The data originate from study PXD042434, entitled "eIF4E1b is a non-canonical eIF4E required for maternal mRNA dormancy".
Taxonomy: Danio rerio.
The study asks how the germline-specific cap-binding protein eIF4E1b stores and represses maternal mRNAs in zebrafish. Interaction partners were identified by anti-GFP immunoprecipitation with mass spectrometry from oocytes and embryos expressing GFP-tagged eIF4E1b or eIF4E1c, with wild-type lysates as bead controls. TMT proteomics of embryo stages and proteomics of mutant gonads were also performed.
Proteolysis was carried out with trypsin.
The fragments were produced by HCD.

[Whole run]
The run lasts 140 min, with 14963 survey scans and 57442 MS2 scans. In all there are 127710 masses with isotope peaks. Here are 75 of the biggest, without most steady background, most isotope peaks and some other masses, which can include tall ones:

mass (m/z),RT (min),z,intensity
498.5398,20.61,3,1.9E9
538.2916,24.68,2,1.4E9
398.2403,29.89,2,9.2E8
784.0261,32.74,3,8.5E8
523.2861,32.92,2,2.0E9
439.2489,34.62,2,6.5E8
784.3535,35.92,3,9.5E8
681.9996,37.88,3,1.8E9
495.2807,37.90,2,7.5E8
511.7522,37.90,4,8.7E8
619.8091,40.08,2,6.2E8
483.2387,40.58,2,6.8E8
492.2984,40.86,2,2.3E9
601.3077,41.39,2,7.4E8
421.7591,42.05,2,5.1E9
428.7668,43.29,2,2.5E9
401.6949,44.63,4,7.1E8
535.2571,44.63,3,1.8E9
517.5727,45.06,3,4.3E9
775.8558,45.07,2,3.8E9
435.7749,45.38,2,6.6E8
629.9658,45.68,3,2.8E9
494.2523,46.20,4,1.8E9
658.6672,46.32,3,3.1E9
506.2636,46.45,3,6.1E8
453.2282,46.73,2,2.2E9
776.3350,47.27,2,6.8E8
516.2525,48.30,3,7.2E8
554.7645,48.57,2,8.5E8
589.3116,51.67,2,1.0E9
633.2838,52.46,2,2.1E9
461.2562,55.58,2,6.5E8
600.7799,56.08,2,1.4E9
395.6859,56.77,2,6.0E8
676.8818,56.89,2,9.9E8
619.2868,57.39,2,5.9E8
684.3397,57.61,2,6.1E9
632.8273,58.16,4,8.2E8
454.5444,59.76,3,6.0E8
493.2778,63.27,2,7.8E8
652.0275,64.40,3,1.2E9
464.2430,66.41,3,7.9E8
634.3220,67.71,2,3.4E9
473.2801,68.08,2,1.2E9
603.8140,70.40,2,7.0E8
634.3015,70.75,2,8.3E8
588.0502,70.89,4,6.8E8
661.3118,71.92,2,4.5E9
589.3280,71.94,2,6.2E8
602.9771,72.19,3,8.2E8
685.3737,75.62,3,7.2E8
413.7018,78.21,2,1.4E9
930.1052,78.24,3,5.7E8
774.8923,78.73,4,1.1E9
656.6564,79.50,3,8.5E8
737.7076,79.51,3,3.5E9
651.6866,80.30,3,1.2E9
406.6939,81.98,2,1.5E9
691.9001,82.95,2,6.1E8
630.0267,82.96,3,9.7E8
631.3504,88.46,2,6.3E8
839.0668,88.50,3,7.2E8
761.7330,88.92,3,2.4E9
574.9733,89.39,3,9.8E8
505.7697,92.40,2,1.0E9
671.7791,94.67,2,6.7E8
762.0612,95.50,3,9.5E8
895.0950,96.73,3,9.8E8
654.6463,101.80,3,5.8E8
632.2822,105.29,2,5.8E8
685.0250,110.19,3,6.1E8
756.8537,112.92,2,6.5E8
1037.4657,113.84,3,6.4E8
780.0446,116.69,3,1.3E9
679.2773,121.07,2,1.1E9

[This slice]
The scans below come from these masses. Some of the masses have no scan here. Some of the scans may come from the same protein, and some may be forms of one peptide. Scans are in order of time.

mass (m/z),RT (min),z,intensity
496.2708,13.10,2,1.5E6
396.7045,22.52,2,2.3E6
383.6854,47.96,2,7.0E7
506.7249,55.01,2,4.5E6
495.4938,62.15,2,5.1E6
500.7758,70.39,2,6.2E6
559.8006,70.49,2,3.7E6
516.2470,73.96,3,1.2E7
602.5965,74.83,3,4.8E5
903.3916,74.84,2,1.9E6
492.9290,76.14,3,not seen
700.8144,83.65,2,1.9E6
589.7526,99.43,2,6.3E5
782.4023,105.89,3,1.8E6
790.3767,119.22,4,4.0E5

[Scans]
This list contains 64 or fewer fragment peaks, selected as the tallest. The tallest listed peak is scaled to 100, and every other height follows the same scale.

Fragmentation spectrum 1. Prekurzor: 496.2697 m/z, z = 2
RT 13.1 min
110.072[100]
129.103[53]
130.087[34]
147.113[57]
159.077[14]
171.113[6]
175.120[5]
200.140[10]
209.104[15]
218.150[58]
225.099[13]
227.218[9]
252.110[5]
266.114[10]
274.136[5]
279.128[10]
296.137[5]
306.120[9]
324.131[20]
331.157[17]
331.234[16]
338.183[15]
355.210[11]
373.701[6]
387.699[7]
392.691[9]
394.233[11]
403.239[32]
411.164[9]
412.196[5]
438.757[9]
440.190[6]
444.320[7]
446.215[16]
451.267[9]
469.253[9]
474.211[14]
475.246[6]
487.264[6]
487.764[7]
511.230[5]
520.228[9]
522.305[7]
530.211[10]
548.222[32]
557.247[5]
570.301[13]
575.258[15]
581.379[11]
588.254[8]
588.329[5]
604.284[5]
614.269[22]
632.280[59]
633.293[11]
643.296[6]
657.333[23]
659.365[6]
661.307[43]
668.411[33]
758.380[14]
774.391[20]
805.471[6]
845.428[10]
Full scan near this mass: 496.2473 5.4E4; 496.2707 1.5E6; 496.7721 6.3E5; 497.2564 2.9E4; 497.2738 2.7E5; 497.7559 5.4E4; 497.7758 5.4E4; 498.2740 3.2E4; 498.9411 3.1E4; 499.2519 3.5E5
Proposed peptides:
1. DAHSHLLAK: 0.99
Protein: Protein NipSnap homolog 2 (nipsnap2, Q9PU58)
Peaks accounted for:
| m/z | ion |
|---|---|
| 147.11 | y1 |
| 218.15 | y2 |
| 331.23 | y3 |
| 444.32 | y4 |
| 581.38 | y5 |
| 668.41 | y6 |
| 805.47 | y7 |
| 403.24 | y7^2 |
| 438.76 | y8^2 |
| 324.13 | b3 |
| 411.16 | b4 |
| 548.22 | b5 |
| 661.31 | b6 |
| 331.16 | b6^2 |
| 774.39 | b7 |
| 387.70 | b7^2 |
| 845.43 | b8 |
| 129.10 | y1-18 |
| 130.09 | y1-17 |
| 200.14 | y2-18 |
| 394.23 | y7-18^2 |
| 306.12 | b3-18 |
| 530.21 | b5-18 |
| 643.30 | b6-18 |
| 159.08 | a2 |
| 296.14 | a3 |
| 520.23 | a5 |
| 487.26 | p-18^2 |
| 209.10 | int(AH) |
| 225.10 | int(HS) |
| 338.18 | int(SHL) |
| 451.27 | int(SHLL) |
| 110.07 | imm H |
| 487.76 | p-18^2 13C |

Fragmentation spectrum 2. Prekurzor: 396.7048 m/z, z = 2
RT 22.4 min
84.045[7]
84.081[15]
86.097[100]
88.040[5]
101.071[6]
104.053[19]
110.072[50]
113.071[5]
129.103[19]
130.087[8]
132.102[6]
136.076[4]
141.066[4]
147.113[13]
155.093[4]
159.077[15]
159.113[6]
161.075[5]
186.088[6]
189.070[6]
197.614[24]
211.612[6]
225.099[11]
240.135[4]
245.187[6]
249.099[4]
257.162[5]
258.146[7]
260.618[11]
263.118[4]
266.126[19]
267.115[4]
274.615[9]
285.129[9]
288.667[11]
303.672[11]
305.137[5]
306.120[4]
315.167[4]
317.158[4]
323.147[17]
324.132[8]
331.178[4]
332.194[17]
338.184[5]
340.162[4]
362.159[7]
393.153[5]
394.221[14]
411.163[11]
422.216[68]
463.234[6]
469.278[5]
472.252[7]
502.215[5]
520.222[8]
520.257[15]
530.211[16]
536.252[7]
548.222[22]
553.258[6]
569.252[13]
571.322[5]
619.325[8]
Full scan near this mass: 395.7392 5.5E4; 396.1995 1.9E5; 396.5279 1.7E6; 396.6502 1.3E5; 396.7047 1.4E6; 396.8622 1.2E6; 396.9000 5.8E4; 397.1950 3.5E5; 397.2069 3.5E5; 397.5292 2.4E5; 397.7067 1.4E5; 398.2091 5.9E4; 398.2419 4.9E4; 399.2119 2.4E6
Against scan 1, this peptide measures about 199.13 Da lighter. The peaks in common include that scan's b3, b4 and b5. Shifted by that mass, divided by the ion's charge: scan 1's y3 to 132.10 (y1 here), y4 to 245.19 (y2 here), y6 to 469.28 (y4 here), y7^2 to 303.67 (y5^2 here).
Proposed peptides:
1. DAHSHLL: 0.95
Protein: Protein NipSnap homolog 2 (nipsnap2, Q9PU58)
Peaks accounted for:
| m/z | ion |
|---|---|
| 132.10 | y1 |
| 245.19 | y2 |
| 469.28 | y4 |
| 303.67 | y5^2 |
| 324.13 | b3 |
| 411.16 | b4 |
| 548.22 | b5 |
| 274.62 | b5^2 |
| 306.12 | b3-18 |
| 393.15 | b4-18 |
| 530.21 | b5-18 |
| 88.04 | a1 |
| 159.08 | a2 |
| 338.18 | int(SHL) |
| 362.16 | int(HSH) |
| 86.10 | imm L/I |
| 110.07 | imm H |

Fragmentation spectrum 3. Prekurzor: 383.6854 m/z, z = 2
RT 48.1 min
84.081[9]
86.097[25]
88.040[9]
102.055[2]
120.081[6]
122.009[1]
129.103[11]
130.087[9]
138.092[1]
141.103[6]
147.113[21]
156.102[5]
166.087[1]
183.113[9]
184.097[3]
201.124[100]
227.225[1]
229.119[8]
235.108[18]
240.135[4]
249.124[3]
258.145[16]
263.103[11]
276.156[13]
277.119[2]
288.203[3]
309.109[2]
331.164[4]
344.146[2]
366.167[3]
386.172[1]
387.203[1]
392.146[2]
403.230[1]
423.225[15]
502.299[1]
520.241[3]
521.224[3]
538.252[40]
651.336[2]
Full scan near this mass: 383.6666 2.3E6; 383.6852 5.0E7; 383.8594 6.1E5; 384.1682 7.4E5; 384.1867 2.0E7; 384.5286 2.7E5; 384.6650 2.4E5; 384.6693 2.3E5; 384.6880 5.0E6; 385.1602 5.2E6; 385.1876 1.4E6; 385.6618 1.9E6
Proposed peptides: no peptide assigned

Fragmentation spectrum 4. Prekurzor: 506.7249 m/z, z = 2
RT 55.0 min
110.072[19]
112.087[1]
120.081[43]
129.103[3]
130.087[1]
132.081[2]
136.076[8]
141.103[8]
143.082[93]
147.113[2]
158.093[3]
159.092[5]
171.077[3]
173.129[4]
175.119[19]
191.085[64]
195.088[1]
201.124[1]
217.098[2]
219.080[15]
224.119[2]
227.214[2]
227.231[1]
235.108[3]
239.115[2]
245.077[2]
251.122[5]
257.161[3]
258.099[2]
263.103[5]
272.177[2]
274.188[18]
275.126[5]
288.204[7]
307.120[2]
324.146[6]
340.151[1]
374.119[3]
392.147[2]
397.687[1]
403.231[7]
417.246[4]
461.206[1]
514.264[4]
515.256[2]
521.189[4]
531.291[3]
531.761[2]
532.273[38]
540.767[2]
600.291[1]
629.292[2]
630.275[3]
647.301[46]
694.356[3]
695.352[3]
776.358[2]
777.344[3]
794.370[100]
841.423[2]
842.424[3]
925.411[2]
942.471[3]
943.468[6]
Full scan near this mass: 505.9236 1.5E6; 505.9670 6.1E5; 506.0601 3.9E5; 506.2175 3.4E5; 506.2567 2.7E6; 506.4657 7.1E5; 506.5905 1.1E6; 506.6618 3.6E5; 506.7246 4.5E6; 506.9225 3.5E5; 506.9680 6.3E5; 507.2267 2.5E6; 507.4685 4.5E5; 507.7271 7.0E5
Proposed peptides:
1. SMFDEEVR: 0.99
Protein: Lamin-B2 (lmnb2, B3DFN3)
Peaks accounted for:
| m/z | ion |
|---|---|
| 175.12 | y1 |
| 274.19 | y2 |
| 403.23 | y3 |
| 532.27 | y4 |
| 647.30 | y5 |
| 794.37 | y6 |
| 397.69 | y6^2 |
| 925.41 | y7 |
| 219.08 | b2 |
| 158.09 | y1-17 |
| 257.16 | y2-17 |
| 514.26 | y4-18 |
| 629.29 | y5-18 |
| 630.28 | y5-17 |
| 776.36 | y6-18 |
| 777.34 | y6-17 |
| 191.09 | a2 |
| 235.11 | int(FD-28) |
| 245.08 | int(DE) |
| 263.10 | int(FD) |
| 374.12 | int(DEE) |
| 392.15 | int(FDE) |
| 521.19 | int(FDEE) |
| 112.09 | imm R-17 |
| 120.08 | imm F |

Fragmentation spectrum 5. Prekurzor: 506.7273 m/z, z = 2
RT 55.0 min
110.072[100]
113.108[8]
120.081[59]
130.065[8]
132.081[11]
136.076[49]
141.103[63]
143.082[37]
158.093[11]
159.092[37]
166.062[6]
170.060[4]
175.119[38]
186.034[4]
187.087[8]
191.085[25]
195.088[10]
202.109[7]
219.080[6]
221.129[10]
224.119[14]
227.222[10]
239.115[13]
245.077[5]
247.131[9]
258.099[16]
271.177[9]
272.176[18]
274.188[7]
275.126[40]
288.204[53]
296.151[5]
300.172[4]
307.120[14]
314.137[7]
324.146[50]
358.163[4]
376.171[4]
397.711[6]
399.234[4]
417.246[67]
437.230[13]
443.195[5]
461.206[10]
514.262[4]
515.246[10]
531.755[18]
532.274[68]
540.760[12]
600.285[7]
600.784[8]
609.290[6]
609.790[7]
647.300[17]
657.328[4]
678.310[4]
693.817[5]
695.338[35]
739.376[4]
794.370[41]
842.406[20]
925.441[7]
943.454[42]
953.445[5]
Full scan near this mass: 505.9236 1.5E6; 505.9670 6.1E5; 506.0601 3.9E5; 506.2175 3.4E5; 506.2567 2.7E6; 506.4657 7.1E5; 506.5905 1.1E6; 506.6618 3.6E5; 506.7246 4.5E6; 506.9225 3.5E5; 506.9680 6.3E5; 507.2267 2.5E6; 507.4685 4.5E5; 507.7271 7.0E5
The same precursor as scan 4 and at about the same time. The peaks in common include that scan's b2, y1, y2, y4, y5 and y6.
Proposed peptides:
1. SMFDEEVR: 0.98
Protein: Lamin-B2 (lmnb2, B3DFN3)
Peaks accounted for:
| m/z | ion |
|---|---|
| 175.12 | y1 |
| 274.19 | y2 |
| 532.27 | y4 |
| 647.30 | y5 |
| 794.37 | y6 |
| 219.08 | b2 |
| 158.09 | y1-17 |
| 514.26 | y4-18 |
| 515.25 | y4-17 |
| 191.09 | a2 |
| 358.16 | int(EEV) |
| 120.08 | imm F |

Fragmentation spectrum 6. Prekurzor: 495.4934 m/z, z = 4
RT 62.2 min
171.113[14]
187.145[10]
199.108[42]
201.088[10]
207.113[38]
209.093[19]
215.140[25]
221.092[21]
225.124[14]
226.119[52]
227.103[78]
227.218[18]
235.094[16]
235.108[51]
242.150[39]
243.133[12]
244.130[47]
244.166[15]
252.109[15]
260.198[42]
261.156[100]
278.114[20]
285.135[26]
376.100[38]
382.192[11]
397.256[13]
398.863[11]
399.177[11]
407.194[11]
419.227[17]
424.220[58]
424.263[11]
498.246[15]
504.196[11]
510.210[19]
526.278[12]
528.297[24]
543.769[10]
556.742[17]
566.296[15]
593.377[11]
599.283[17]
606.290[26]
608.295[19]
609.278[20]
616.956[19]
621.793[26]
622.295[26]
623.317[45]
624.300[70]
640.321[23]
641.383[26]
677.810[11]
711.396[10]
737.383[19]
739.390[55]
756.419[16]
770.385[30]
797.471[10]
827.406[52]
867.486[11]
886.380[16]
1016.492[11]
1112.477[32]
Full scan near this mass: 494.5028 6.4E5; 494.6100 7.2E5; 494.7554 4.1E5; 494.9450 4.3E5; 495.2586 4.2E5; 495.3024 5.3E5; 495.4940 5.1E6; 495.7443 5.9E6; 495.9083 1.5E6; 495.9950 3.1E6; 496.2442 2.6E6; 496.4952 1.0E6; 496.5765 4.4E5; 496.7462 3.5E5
Proposed peptides:
1. IQFHNVKPEC[+45.9877]LEAYNK: 0.90
Protein: Protein NipSnap homolog 2 (nipsnap2, Q9PU58)
Peaks accounted for:
| m/z | ion |
|---|---|
| 261.16 | y2 |
| 424.22 | y3 |
| 624.30 | y5 |
| 737.38 | y6 |
| 886.38 | y7 |
| 1112.48 | y9 |
| 556.74 | y9^2 |
| 242.15 | b2 |
| 526.28 | b4 |
| 640.32 | b5 |
| 739.39 | b6 |
| 867.49 | b7 |
| 621.79 | b10^2 |
| 244.13 | y2-17 |
| 407.19 | y3-17 |
| 606.29 | y5-18 |
| 225.12 | b2-17 |
| 711.40 | a6 |
| 376.10 | int(PEC[+45.9877]) |
| 399.18 | int(FHN) |
| 498.25 | int(FHNV) |
| 504.20 | int(KPEC[+45.9877]) |
| 622.30 | b10^2 13C |
Looks chimeric with: YGFGFGGTGK/2 at m/z 495.74, with b2 221.09, y5 419.23, y6 566.30, y7 623.32, y8 770.39, y9 827.41

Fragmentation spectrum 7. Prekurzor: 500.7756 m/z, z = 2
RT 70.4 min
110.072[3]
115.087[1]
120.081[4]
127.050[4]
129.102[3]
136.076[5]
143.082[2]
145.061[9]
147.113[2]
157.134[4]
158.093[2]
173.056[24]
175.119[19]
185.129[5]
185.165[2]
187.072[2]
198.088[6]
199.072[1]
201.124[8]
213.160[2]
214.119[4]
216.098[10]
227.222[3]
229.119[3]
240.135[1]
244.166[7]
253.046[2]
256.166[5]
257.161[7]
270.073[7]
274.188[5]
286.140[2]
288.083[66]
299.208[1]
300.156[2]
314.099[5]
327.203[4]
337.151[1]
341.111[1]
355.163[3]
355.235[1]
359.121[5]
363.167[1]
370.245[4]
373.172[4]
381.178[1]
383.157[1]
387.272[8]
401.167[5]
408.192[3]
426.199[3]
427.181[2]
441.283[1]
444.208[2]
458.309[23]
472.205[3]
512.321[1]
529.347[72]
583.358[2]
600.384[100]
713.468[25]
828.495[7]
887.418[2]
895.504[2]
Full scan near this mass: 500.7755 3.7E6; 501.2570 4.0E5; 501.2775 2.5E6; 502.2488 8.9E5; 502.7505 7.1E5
Proposed peptides:
1. DGDLAAALVR: 0.99
Protein: Lamin-B2 (lmnb2, B3DFN3)
Peaks accounted for:
| m/z | ion |
|---|---|
| 175.12 | y1 |
| 274.19 | y2 |
| 387.27 | y3 |
| 458.31 | y4 |
| 529.35 | y5 |
| 600.38 | y6 |
| 713.47 | y7 |
| 828.50 | y8 |
| 173.06 | b2 |
| 288.08 | b3 |
| 401.17 | b4 |
| 472.21 | b5 |
| 158.09 | y1-17 |
| 257.16 | y2-17 |
| 370.25 | y3-17 |
| 441.28 | y4-17 |
| 512.32 | y5-17 |
| 583.36 | y6-17 |
| 270.07 | b3-18 |
| 383.16 | b4-18 |
| 145.06 | a2 |
| 373.17 | a4 |
| 444.21 | a5 |
| 115.09 | int(AA-28) |
| 143.08 | int(AA) |
| 157.13 | int(LA-28) |
| 185.13 | int(LA) |
| 185.17 | int(LV-28) |
| 201.12 | int(DL-28) |
| 213.16 | int(LV) |
| 214.12 | int(AAA) |
| 229.12 | int(DL) |
| 256.17 | int(LAA) |
| 286.14 | int(GDL) |
| 300.16 | int(DLA) |
| 327.20 | int(LAAA) |
| 355.24 | int(AALV) |

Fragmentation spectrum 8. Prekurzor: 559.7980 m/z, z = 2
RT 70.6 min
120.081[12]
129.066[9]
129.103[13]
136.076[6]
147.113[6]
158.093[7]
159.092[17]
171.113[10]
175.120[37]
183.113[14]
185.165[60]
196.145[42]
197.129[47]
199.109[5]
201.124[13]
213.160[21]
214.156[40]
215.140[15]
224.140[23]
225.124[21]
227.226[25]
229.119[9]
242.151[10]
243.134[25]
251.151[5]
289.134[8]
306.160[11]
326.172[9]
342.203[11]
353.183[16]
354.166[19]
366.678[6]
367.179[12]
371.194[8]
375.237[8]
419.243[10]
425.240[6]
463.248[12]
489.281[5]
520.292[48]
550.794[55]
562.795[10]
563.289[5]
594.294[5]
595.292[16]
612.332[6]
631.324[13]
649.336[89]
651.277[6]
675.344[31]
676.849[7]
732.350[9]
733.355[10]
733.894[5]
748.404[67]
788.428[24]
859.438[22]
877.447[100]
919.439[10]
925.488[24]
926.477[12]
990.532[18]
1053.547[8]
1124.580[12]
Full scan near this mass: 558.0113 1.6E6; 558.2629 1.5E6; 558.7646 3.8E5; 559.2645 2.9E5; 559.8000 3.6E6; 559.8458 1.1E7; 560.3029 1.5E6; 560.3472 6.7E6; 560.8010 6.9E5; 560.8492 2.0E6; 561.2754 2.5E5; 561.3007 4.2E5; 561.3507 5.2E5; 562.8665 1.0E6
Proposed peptides:
1. QLEVETLMR: 0.99
Protein: Lamin-B2 (lmnb2, B3DFN3)
Peaks accounted for:
| m/z | ion |
|---|---|
| 175.12 | y1 |
| 306.16 | y2 |
| 419.24 | y3 |
| 520.29 | y4 |
| 649.34 | y5 |
| 748.40 | y6 |
| 877.45 | y7 |
| 990.53 | y8 |
| 242.15 | b2 |
| 371.19 | b3 |
| 158.09 | y1-17 |
| 289.13 | y2-17 |
| 631.32 | y5-18 |
| 859.44 | y7-18 |
| 224.14 | b2-18 |
| 225.12 | b2-17 |
| 353.18 | b3-18 |
| 354.17 | b3-17 |
| 214.16 | a2 |
| 550.79 | p-18^2 |
| 197.13 | int(TL-18) |
| 201.12 | int(EV-28) |
| 215.14 | int(TL) |
| 229.12 | int(EV) |
| 243.13 | int(LE) |
| 342.20 | int(LEV) |

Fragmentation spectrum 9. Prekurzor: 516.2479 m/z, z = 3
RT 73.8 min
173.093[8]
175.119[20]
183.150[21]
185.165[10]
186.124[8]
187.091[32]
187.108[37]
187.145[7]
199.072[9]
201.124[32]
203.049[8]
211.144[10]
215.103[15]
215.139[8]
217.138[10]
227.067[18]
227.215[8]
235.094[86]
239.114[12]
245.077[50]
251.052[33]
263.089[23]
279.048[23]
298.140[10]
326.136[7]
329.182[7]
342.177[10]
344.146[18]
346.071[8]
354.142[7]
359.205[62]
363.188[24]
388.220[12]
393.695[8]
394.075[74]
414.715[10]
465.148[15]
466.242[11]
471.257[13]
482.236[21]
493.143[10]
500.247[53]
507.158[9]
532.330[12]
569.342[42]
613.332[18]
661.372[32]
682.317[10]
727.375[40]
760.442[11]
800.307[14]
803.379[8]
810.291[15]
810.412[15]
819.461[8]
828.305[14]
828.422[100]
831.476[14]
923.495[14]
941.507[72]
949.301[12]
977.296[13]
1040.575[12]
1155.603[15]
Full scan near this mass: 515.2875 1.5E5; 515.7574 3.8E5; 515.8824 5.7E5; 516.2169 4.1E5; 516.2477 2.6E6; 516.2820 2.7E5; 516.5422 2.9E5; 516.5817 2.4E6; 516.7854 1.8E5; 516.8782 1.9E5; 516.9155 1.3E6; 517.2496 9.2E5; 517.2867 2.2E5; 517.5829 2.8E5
Proposed peptides:
1. LC[+45.9877]EDVLTNIHTDK: 0.90
Protein: Protein NipSnap homolog 2 (nipsnap2, Q9PU58)
Peaks accounted for:
| m/z | ion |
|---|---|
| 363.19 | y3 |
| 500.25 | y4 |
| 613.33 | y5 |
| 727.38 | y6 |
| 828.42 | y7 |
| 414.72 | y7^2 |
| 941.51 | y8 |
| 471.26 | y8^2 |
| 1040.58 | y9 |
| 1155.60 | y10 |
| 263.09 | b2 |
| 507.16 | b4 |
| 173.09 | y3-18^2 |
| 482.24 | y4-18 |
| 810.41 | y7-18 |
| 923.50 | y8-18 |
| 245.08 | b2-18 |
| 235.09 | a2 |
| 187.11 | int(DV-28) |
| 187.15 | int(LT-28) |
| 215.10 | int(DV) |
| 215.14 | int(LT) |
| 239.11 | int(HT) |
| 251.05 | int(C[+45.9877]E-28) |
| 279.05 | int(C[+45.9877]E) |
| 326.14 | int(EDV-18) |
| 329.18 | int(LTN) |
| 344.15 | int(EDV) |
| 354.14 | int(HTD) |
| 394.08 | int(C[+45.9877]ED) |
| 466.24 | int(TNIH) |
| 493.14 | int(C[+45.9877]EDV) |

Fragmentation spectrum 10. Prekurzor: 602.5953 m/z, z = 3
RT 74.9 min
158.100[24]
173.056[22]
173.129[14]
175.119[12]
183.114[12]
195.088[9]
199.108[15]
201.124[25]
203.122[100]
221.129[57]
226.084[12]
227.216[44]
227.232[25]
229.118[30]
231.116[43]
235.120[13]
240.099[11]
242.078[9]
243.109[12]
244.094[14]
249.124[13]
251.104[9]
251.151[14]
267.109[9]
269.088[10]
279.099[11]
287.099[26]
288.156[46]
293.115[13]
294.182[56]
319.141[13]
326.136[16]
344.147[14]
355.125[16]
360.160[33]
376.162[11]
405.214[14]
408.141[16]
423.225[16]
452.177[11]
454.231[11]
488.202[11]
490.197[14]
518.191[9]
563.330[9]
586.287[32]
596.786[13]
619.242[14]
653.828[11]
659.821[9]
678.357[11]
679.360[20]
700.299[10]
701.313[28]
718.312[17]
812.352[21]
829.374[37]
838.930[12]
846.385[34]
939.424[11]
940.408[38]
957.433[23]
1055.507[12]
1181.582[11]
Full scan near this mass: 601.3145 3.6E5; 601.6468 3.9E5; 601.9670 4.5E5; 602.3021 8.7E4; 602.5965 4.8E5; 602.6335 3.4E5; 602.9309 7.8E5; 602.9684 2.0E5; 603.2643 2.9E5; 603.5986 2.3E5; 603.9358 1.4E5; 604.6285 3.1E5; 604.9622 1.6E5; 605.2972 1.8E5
Proposed peptides:
1. MVEVDSGMQQDYEFK: 0.99
Protein: Lamin-B2 (lmnb2, B3DFN3)
Peaks accounted for:
| m/z | ion |
|---|---|
| 294.18 | y2 |
| 423.23 | y3 |
| 586.29 | y4 |
| 701.31 | y5 |
| 829.37 | y6 |
| 957.43 | y7 |
| 231.12 | b2 |
| 360.16 | b3 |
| 718.31 | b7 |
| 405.21 | y3-18 |
| 812.35 | y6-17 |
| 939.42 | y7-18 |
| 940.41 | y7-17 |
| 700.30 | b7-18 |
| 203.12 | a2 |
| 326.14 | int(EVD-18) |
| 344.15 | int(EVD) |
| 408.14 | int(DYE) |

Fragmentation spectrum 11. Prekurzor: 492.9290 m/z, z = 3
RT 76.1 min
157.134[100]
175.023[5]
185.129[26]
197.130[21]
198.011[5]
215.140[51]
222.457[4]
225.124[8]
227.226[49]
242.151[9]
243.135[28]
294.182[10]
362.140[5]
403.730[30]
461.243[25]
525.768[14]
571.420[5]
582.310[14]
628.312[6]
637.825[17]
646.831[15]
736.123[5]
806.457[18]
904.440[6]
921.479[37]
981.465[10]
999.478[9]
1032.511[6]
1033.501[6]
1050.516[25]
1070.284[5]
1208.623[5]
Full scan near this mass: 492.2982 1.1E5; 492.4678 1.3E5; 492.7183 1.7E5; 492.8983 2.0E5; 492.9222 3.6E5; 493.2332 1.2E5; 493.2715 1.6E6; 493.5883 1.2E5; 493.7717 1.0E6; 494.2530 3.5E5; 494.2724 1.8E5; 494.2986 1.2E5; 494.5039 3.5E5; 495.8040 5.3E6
Proposed peptides:
1. ALELEN[+0.9840]DRLQFK: 0.99
Protein: Lamin-B2 (lmnb2, B3DFN3)
Peaks accounted for:
| m/z | ion |
|---|---|
| 294.18 | y2 |
| 806.46 | y6 |
| 403.73 | y6^2 |
| 921.48 | y7 |
| 461.24 | y7^2 |
| 1050.52 | y8 |
| 525.77 | y8^2 |
| 582.31 | y9^2 |
| 646.83 | y10^2 |
| 185.13 | b2 |
| 1032.51 | y8-18 |
| 1033.50 | y8-17 |
| 637.83 | y10-18^2 |
| 157.13 | a2 |
| 215.14 | int(LE-28) |
| 225.12 | int(LE-18) |
| 242.15 | int(LQ) |
| 243.14 | int(LE) |

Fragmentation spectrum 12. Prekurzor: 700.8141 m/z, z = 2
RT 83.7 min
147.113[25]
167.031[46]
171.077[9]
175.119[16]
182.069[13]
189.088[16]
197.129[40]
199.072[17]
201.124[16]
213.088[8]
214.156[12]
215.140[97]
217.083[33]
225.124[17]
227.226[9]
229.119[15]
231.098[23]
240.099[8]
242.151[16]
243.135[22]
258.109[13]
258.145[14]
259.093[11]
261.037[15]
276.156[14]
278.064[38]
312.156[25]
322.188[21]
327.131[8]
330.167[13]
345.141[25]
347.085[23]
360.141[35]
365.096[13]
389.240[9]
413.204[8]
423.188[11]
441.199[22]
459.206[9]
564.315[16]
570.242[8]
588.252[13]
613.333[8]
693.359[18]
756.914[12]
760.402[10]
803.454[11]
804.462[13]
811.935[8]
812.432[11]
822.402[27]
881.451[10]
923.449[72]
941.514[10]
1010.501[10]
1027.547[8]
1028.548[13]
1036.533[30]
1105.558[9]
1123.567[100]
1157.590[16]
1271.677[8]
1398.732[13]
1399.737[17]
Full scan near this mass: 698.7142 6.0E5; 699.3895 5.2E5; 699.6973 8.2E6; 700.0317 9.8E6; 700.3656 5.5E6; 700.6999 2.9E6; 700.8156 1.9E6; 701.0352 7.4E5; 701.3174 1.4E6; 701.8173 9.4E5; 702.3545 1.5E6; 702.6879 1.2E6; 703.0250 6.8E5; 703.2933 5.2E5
Proposed peptides:
1. C[+45.9877]QSLTEELEFR: 0.90
Protein: Lamin-B2 (lmnb2, B3DFN3)
Peaks accounted for:
| m/z | ion |
|---|---|
| 175.12 | y1 |
| 322.19 | y2 |
| 564.32 | y4 |
| 693.36 | y5 |
| 822.40 | y6 |
| 923.45 | y7 |
| 1036.53 | y8 |
| 1123.57 | y9 |
| 278.06 | b2 |
| 365.10 | b3 |
| 1105.56 | y9-18 |
| 261.04 | b2-17 |
| 347.09 | b3-18 |
| 360.14 | int(TEE) |
Looks chimeric with: ELSEQIGAIESHSVVELEK/3 at m/z 699.70, with y1 147.11, b2 243.14, y2 276.16, b3 330.17, y3 389.24, b4 459.21, y7 803.45, y9 1027.55

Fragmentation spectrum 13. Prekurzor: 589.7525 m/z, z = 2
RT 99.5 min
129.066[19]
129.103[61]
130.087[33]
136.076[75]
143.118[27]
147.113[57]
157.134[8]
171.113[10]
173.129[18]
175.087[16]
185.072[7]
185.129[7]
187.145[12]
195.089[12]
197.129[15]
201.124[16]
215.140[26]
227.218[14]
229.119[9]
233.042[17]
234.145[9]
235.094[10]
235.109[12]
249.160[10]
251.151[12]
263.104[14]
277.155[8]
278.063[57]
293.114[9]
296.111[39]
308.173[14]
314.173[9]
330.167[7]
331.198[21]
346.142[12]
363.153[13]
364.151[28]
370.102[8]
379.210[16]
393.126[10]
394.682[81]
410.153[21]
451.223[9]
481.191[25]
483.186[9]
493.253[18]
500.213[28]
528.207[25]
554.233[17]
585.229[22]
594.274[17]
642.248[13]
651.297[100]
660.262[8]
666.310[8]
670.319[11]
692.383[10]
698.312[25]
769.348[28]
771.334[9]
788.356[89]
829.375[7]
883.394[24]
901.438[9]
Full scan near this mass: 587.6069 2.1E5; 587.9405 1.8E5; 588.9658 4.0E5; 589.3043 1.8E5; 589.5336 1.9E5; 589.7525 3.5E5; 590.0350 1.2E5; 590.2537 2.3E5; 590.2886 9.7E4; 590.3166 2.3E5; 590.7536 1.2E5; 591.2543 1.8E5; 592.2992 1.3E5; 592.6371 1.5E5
Proposed peptides: unassigned

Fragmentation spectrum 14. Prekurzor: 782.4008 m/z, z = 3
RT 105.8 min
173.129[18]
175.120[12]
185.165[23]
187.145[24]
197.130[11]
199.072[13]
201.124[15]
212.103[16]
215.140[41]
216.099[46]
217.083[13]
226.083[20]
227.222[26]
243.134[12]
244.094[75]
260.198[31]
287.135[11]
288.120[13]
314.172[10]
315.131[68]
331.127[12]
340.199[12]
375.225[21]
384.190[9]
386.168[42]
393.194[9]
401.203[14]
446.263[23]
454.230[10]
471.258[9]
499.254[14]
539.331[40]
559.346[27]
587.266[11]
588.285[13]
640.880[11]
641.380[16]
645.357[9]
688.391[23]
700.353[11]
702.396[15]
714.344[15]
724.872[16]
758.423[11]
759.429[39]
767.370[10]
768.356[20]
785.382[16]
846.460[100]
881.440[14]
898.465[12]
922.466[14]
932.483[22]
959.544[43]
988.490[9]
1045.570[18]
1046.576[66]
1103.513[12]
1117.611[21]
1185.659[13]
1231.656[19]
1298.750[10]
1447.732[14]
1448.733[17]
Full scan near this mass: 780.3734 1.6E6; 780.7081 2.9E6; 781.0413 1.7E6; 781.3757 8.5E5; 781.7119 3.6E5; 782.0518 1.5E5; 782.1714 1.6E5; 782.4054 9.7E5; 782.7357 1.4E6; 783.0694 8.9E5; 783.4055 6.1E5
Proposed peptides:
1. NEAALNTALSENASLSAELADLK: 0.99
Protein: Lamin-B2 (lmnb2, B3DFN3)
Peaks accounted for:
| m/z | ion |
|---|---|
| 260.20 | y2 |
| 375.23 | y3 |
| 446.26 | y4 |
| 559.35 | y5 |
| 688.39 | y6 |
| 759.43 | y7 |
| 846.46 | y8 |
| 959.54 | y9 |
| 1046.58 | y10 |
| 1117.61 | y11 |
| 1231.66 | y12 |
| 1447.73 | y14 |
| 244.09 | b2 |
| 315.13 | b3 |
| 386.17 | b4 |
| 499.25 | b5 |
| 714.34 | b7 |
| 785.38 | b8 |
| 898.47 | b9 |
| 226.08 | b2-18 |
| 767.37 | b8-18 |
| 768.36 | b8-17 |
| 881.44 | b9-17 |
| 216.10 | a2 |
| 287.14 | a3 |
| 471.26 | a5 |
| 173.13 | int(LS-28) |
| 199.07 | int(SE-18) |
| 201.12 | int(LS) |
| 215.14 | int(EL-28) |
| 217.08 | int(SE) |
| 243.13 | int(EL) |
| 288.12 | int(SAE) |
| 314.17 | int(AEL) |
| 331.13 | int(SEN) |
| 401.20 | int(ALSE) |
| 1448.73 | y14 13C |

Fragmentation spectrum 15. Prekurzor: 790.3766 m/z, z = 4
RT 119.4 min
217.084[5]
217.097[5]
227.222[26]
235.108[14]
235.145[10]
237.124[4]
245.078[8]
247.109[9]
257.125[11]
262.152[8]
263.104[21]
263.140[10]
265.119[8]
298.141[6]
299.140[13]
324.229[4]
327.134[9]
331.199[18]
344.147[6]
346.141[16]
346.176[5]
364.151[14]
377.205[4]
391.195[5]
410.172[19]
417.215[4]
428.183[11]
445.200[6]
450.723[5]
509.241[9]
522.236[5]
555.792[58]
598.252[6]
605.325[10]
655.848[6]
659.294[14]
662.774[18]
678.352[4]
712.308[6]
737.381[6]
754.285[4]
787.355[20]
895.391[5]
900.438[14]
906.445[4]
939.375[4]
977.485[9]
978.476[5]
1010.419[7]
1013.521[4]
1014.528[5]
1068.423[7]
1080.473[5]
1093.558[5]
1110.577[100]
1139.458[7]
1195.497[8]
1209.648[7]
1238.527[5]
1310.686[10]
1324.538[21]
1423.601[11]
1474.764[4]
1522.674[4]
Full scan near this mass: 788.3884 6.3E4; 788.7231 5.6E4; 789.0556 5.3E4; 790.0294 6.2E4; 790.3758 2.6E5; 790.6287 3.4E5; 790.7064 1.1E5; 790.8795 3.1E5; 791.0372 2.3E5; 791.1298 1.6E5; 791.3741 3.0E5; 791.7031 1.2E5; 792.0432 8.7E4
Proposed peptides:
1. NAAWQHEGWDEVVYYTVPLIQHMESR: 0.99
Protein: Protein NipSnap homolog 2 (nipsnap2, Q9PU58)
Peaks accounted for:
| m/z | ion |
|---|---|
| 262.15 | y2 |
| 391.20 | y3 |
| 522.24 | y4 |
| 659.29 | y5 |
| 787.36 | y6 |
| 900.44 | y7 |
| 450.72 | y7^2 |
| 1013.52 | y8 |
| 1110.58 | y9 |
| 555.79 | y9^2 |
| 1209.65 | y10 |
| 605.33 | y10^2 |
| 1310.69 | y11 |
| 655.85 | y11^2 |
| 737.38 | y12^2 |
| 257.13 | b3 |
| 1080.47 | b9 |
| 1195.50 | b10 |
| 598.25 | b10^2 |
| 1324.54 | b11 |
| 662.77 | b11^2 |
| 1423.60 | b12 |
| 712.31 | b12^2 |
| 1522.67 | b13 |
| 1093.56 | y9-17 |
| 217.08 | int(ES) |
| 235.15 | int(VY-28) |
| 237.12 | int(YT-28) |
| 245.08 | int(DE) |
| 247.11 | int(YT-18) |
| 263.14 | int(VY) |
| 265.12 | int(YT) |
| 299.14 | int(YY-28) |
| 324.23 | int(PLI) |
| 327.13 | int(YY) |
| 344.15 | int(DEV) |
| 410.17 | int(YYT-18) |
| 428.18 | int(YYT) |
| 1014.53 | y8 13C |

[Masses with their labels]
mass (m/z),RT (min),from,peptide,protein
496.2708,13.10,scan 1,DAHSHLLAK,nipsnap2
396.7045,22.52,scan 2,DAHSHLL,nipsnap2
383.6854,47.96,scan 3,no label,-
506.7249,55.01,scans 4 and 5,SMFDEEVR,lmnb2
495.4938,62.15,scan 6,IQFHNVKPEC[+45.9877]LEAYNK,nipsnap2
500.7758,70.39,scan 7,DGDLAAALVR,lmnb2
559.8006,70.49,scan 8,QLEVETLMR,lmnb2
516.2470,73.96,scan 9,LC[+45.9877]EDVLTNIHTDK,nipsnap2
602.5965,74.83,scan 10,MVEVDSGMQQDYEFK,lmnb2
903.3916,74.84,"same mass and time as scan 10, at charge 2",MVEVDSGMQQDYEFK,lmnb2
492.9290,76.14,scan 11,ALELEN[+0.9840]DRLQFK,lmnb2
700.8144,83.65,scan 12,C[+45.9877]QSLTEELEFR,lmnb2
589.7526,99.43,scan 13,no label,-
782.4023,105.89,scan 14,NEAALNTALSENASLSAELADLK,lmnb2
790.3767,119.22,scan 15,NAAWQHEGWDEVVYYTVPLIQHMESR,nipsnap2

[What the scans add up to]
- Scans 1, 2, 6, 9 and 15: 5 peptides of Protein NipSnap homolog 2 (nipsnap2, Q9PU58). These scans cover residues 59-67, 76-104 and 250-275 of its 286 residues.
- Scans 4, 5, 7, 8, 10, 11, 12 and 14: 7 peptides of Lamin-B2 (lmnb2, B3DFN3). These scans cover residues 46-57, 119-128, 139-161, 177-185, 192-202, 204-211 and 221-235 of its 583 residues.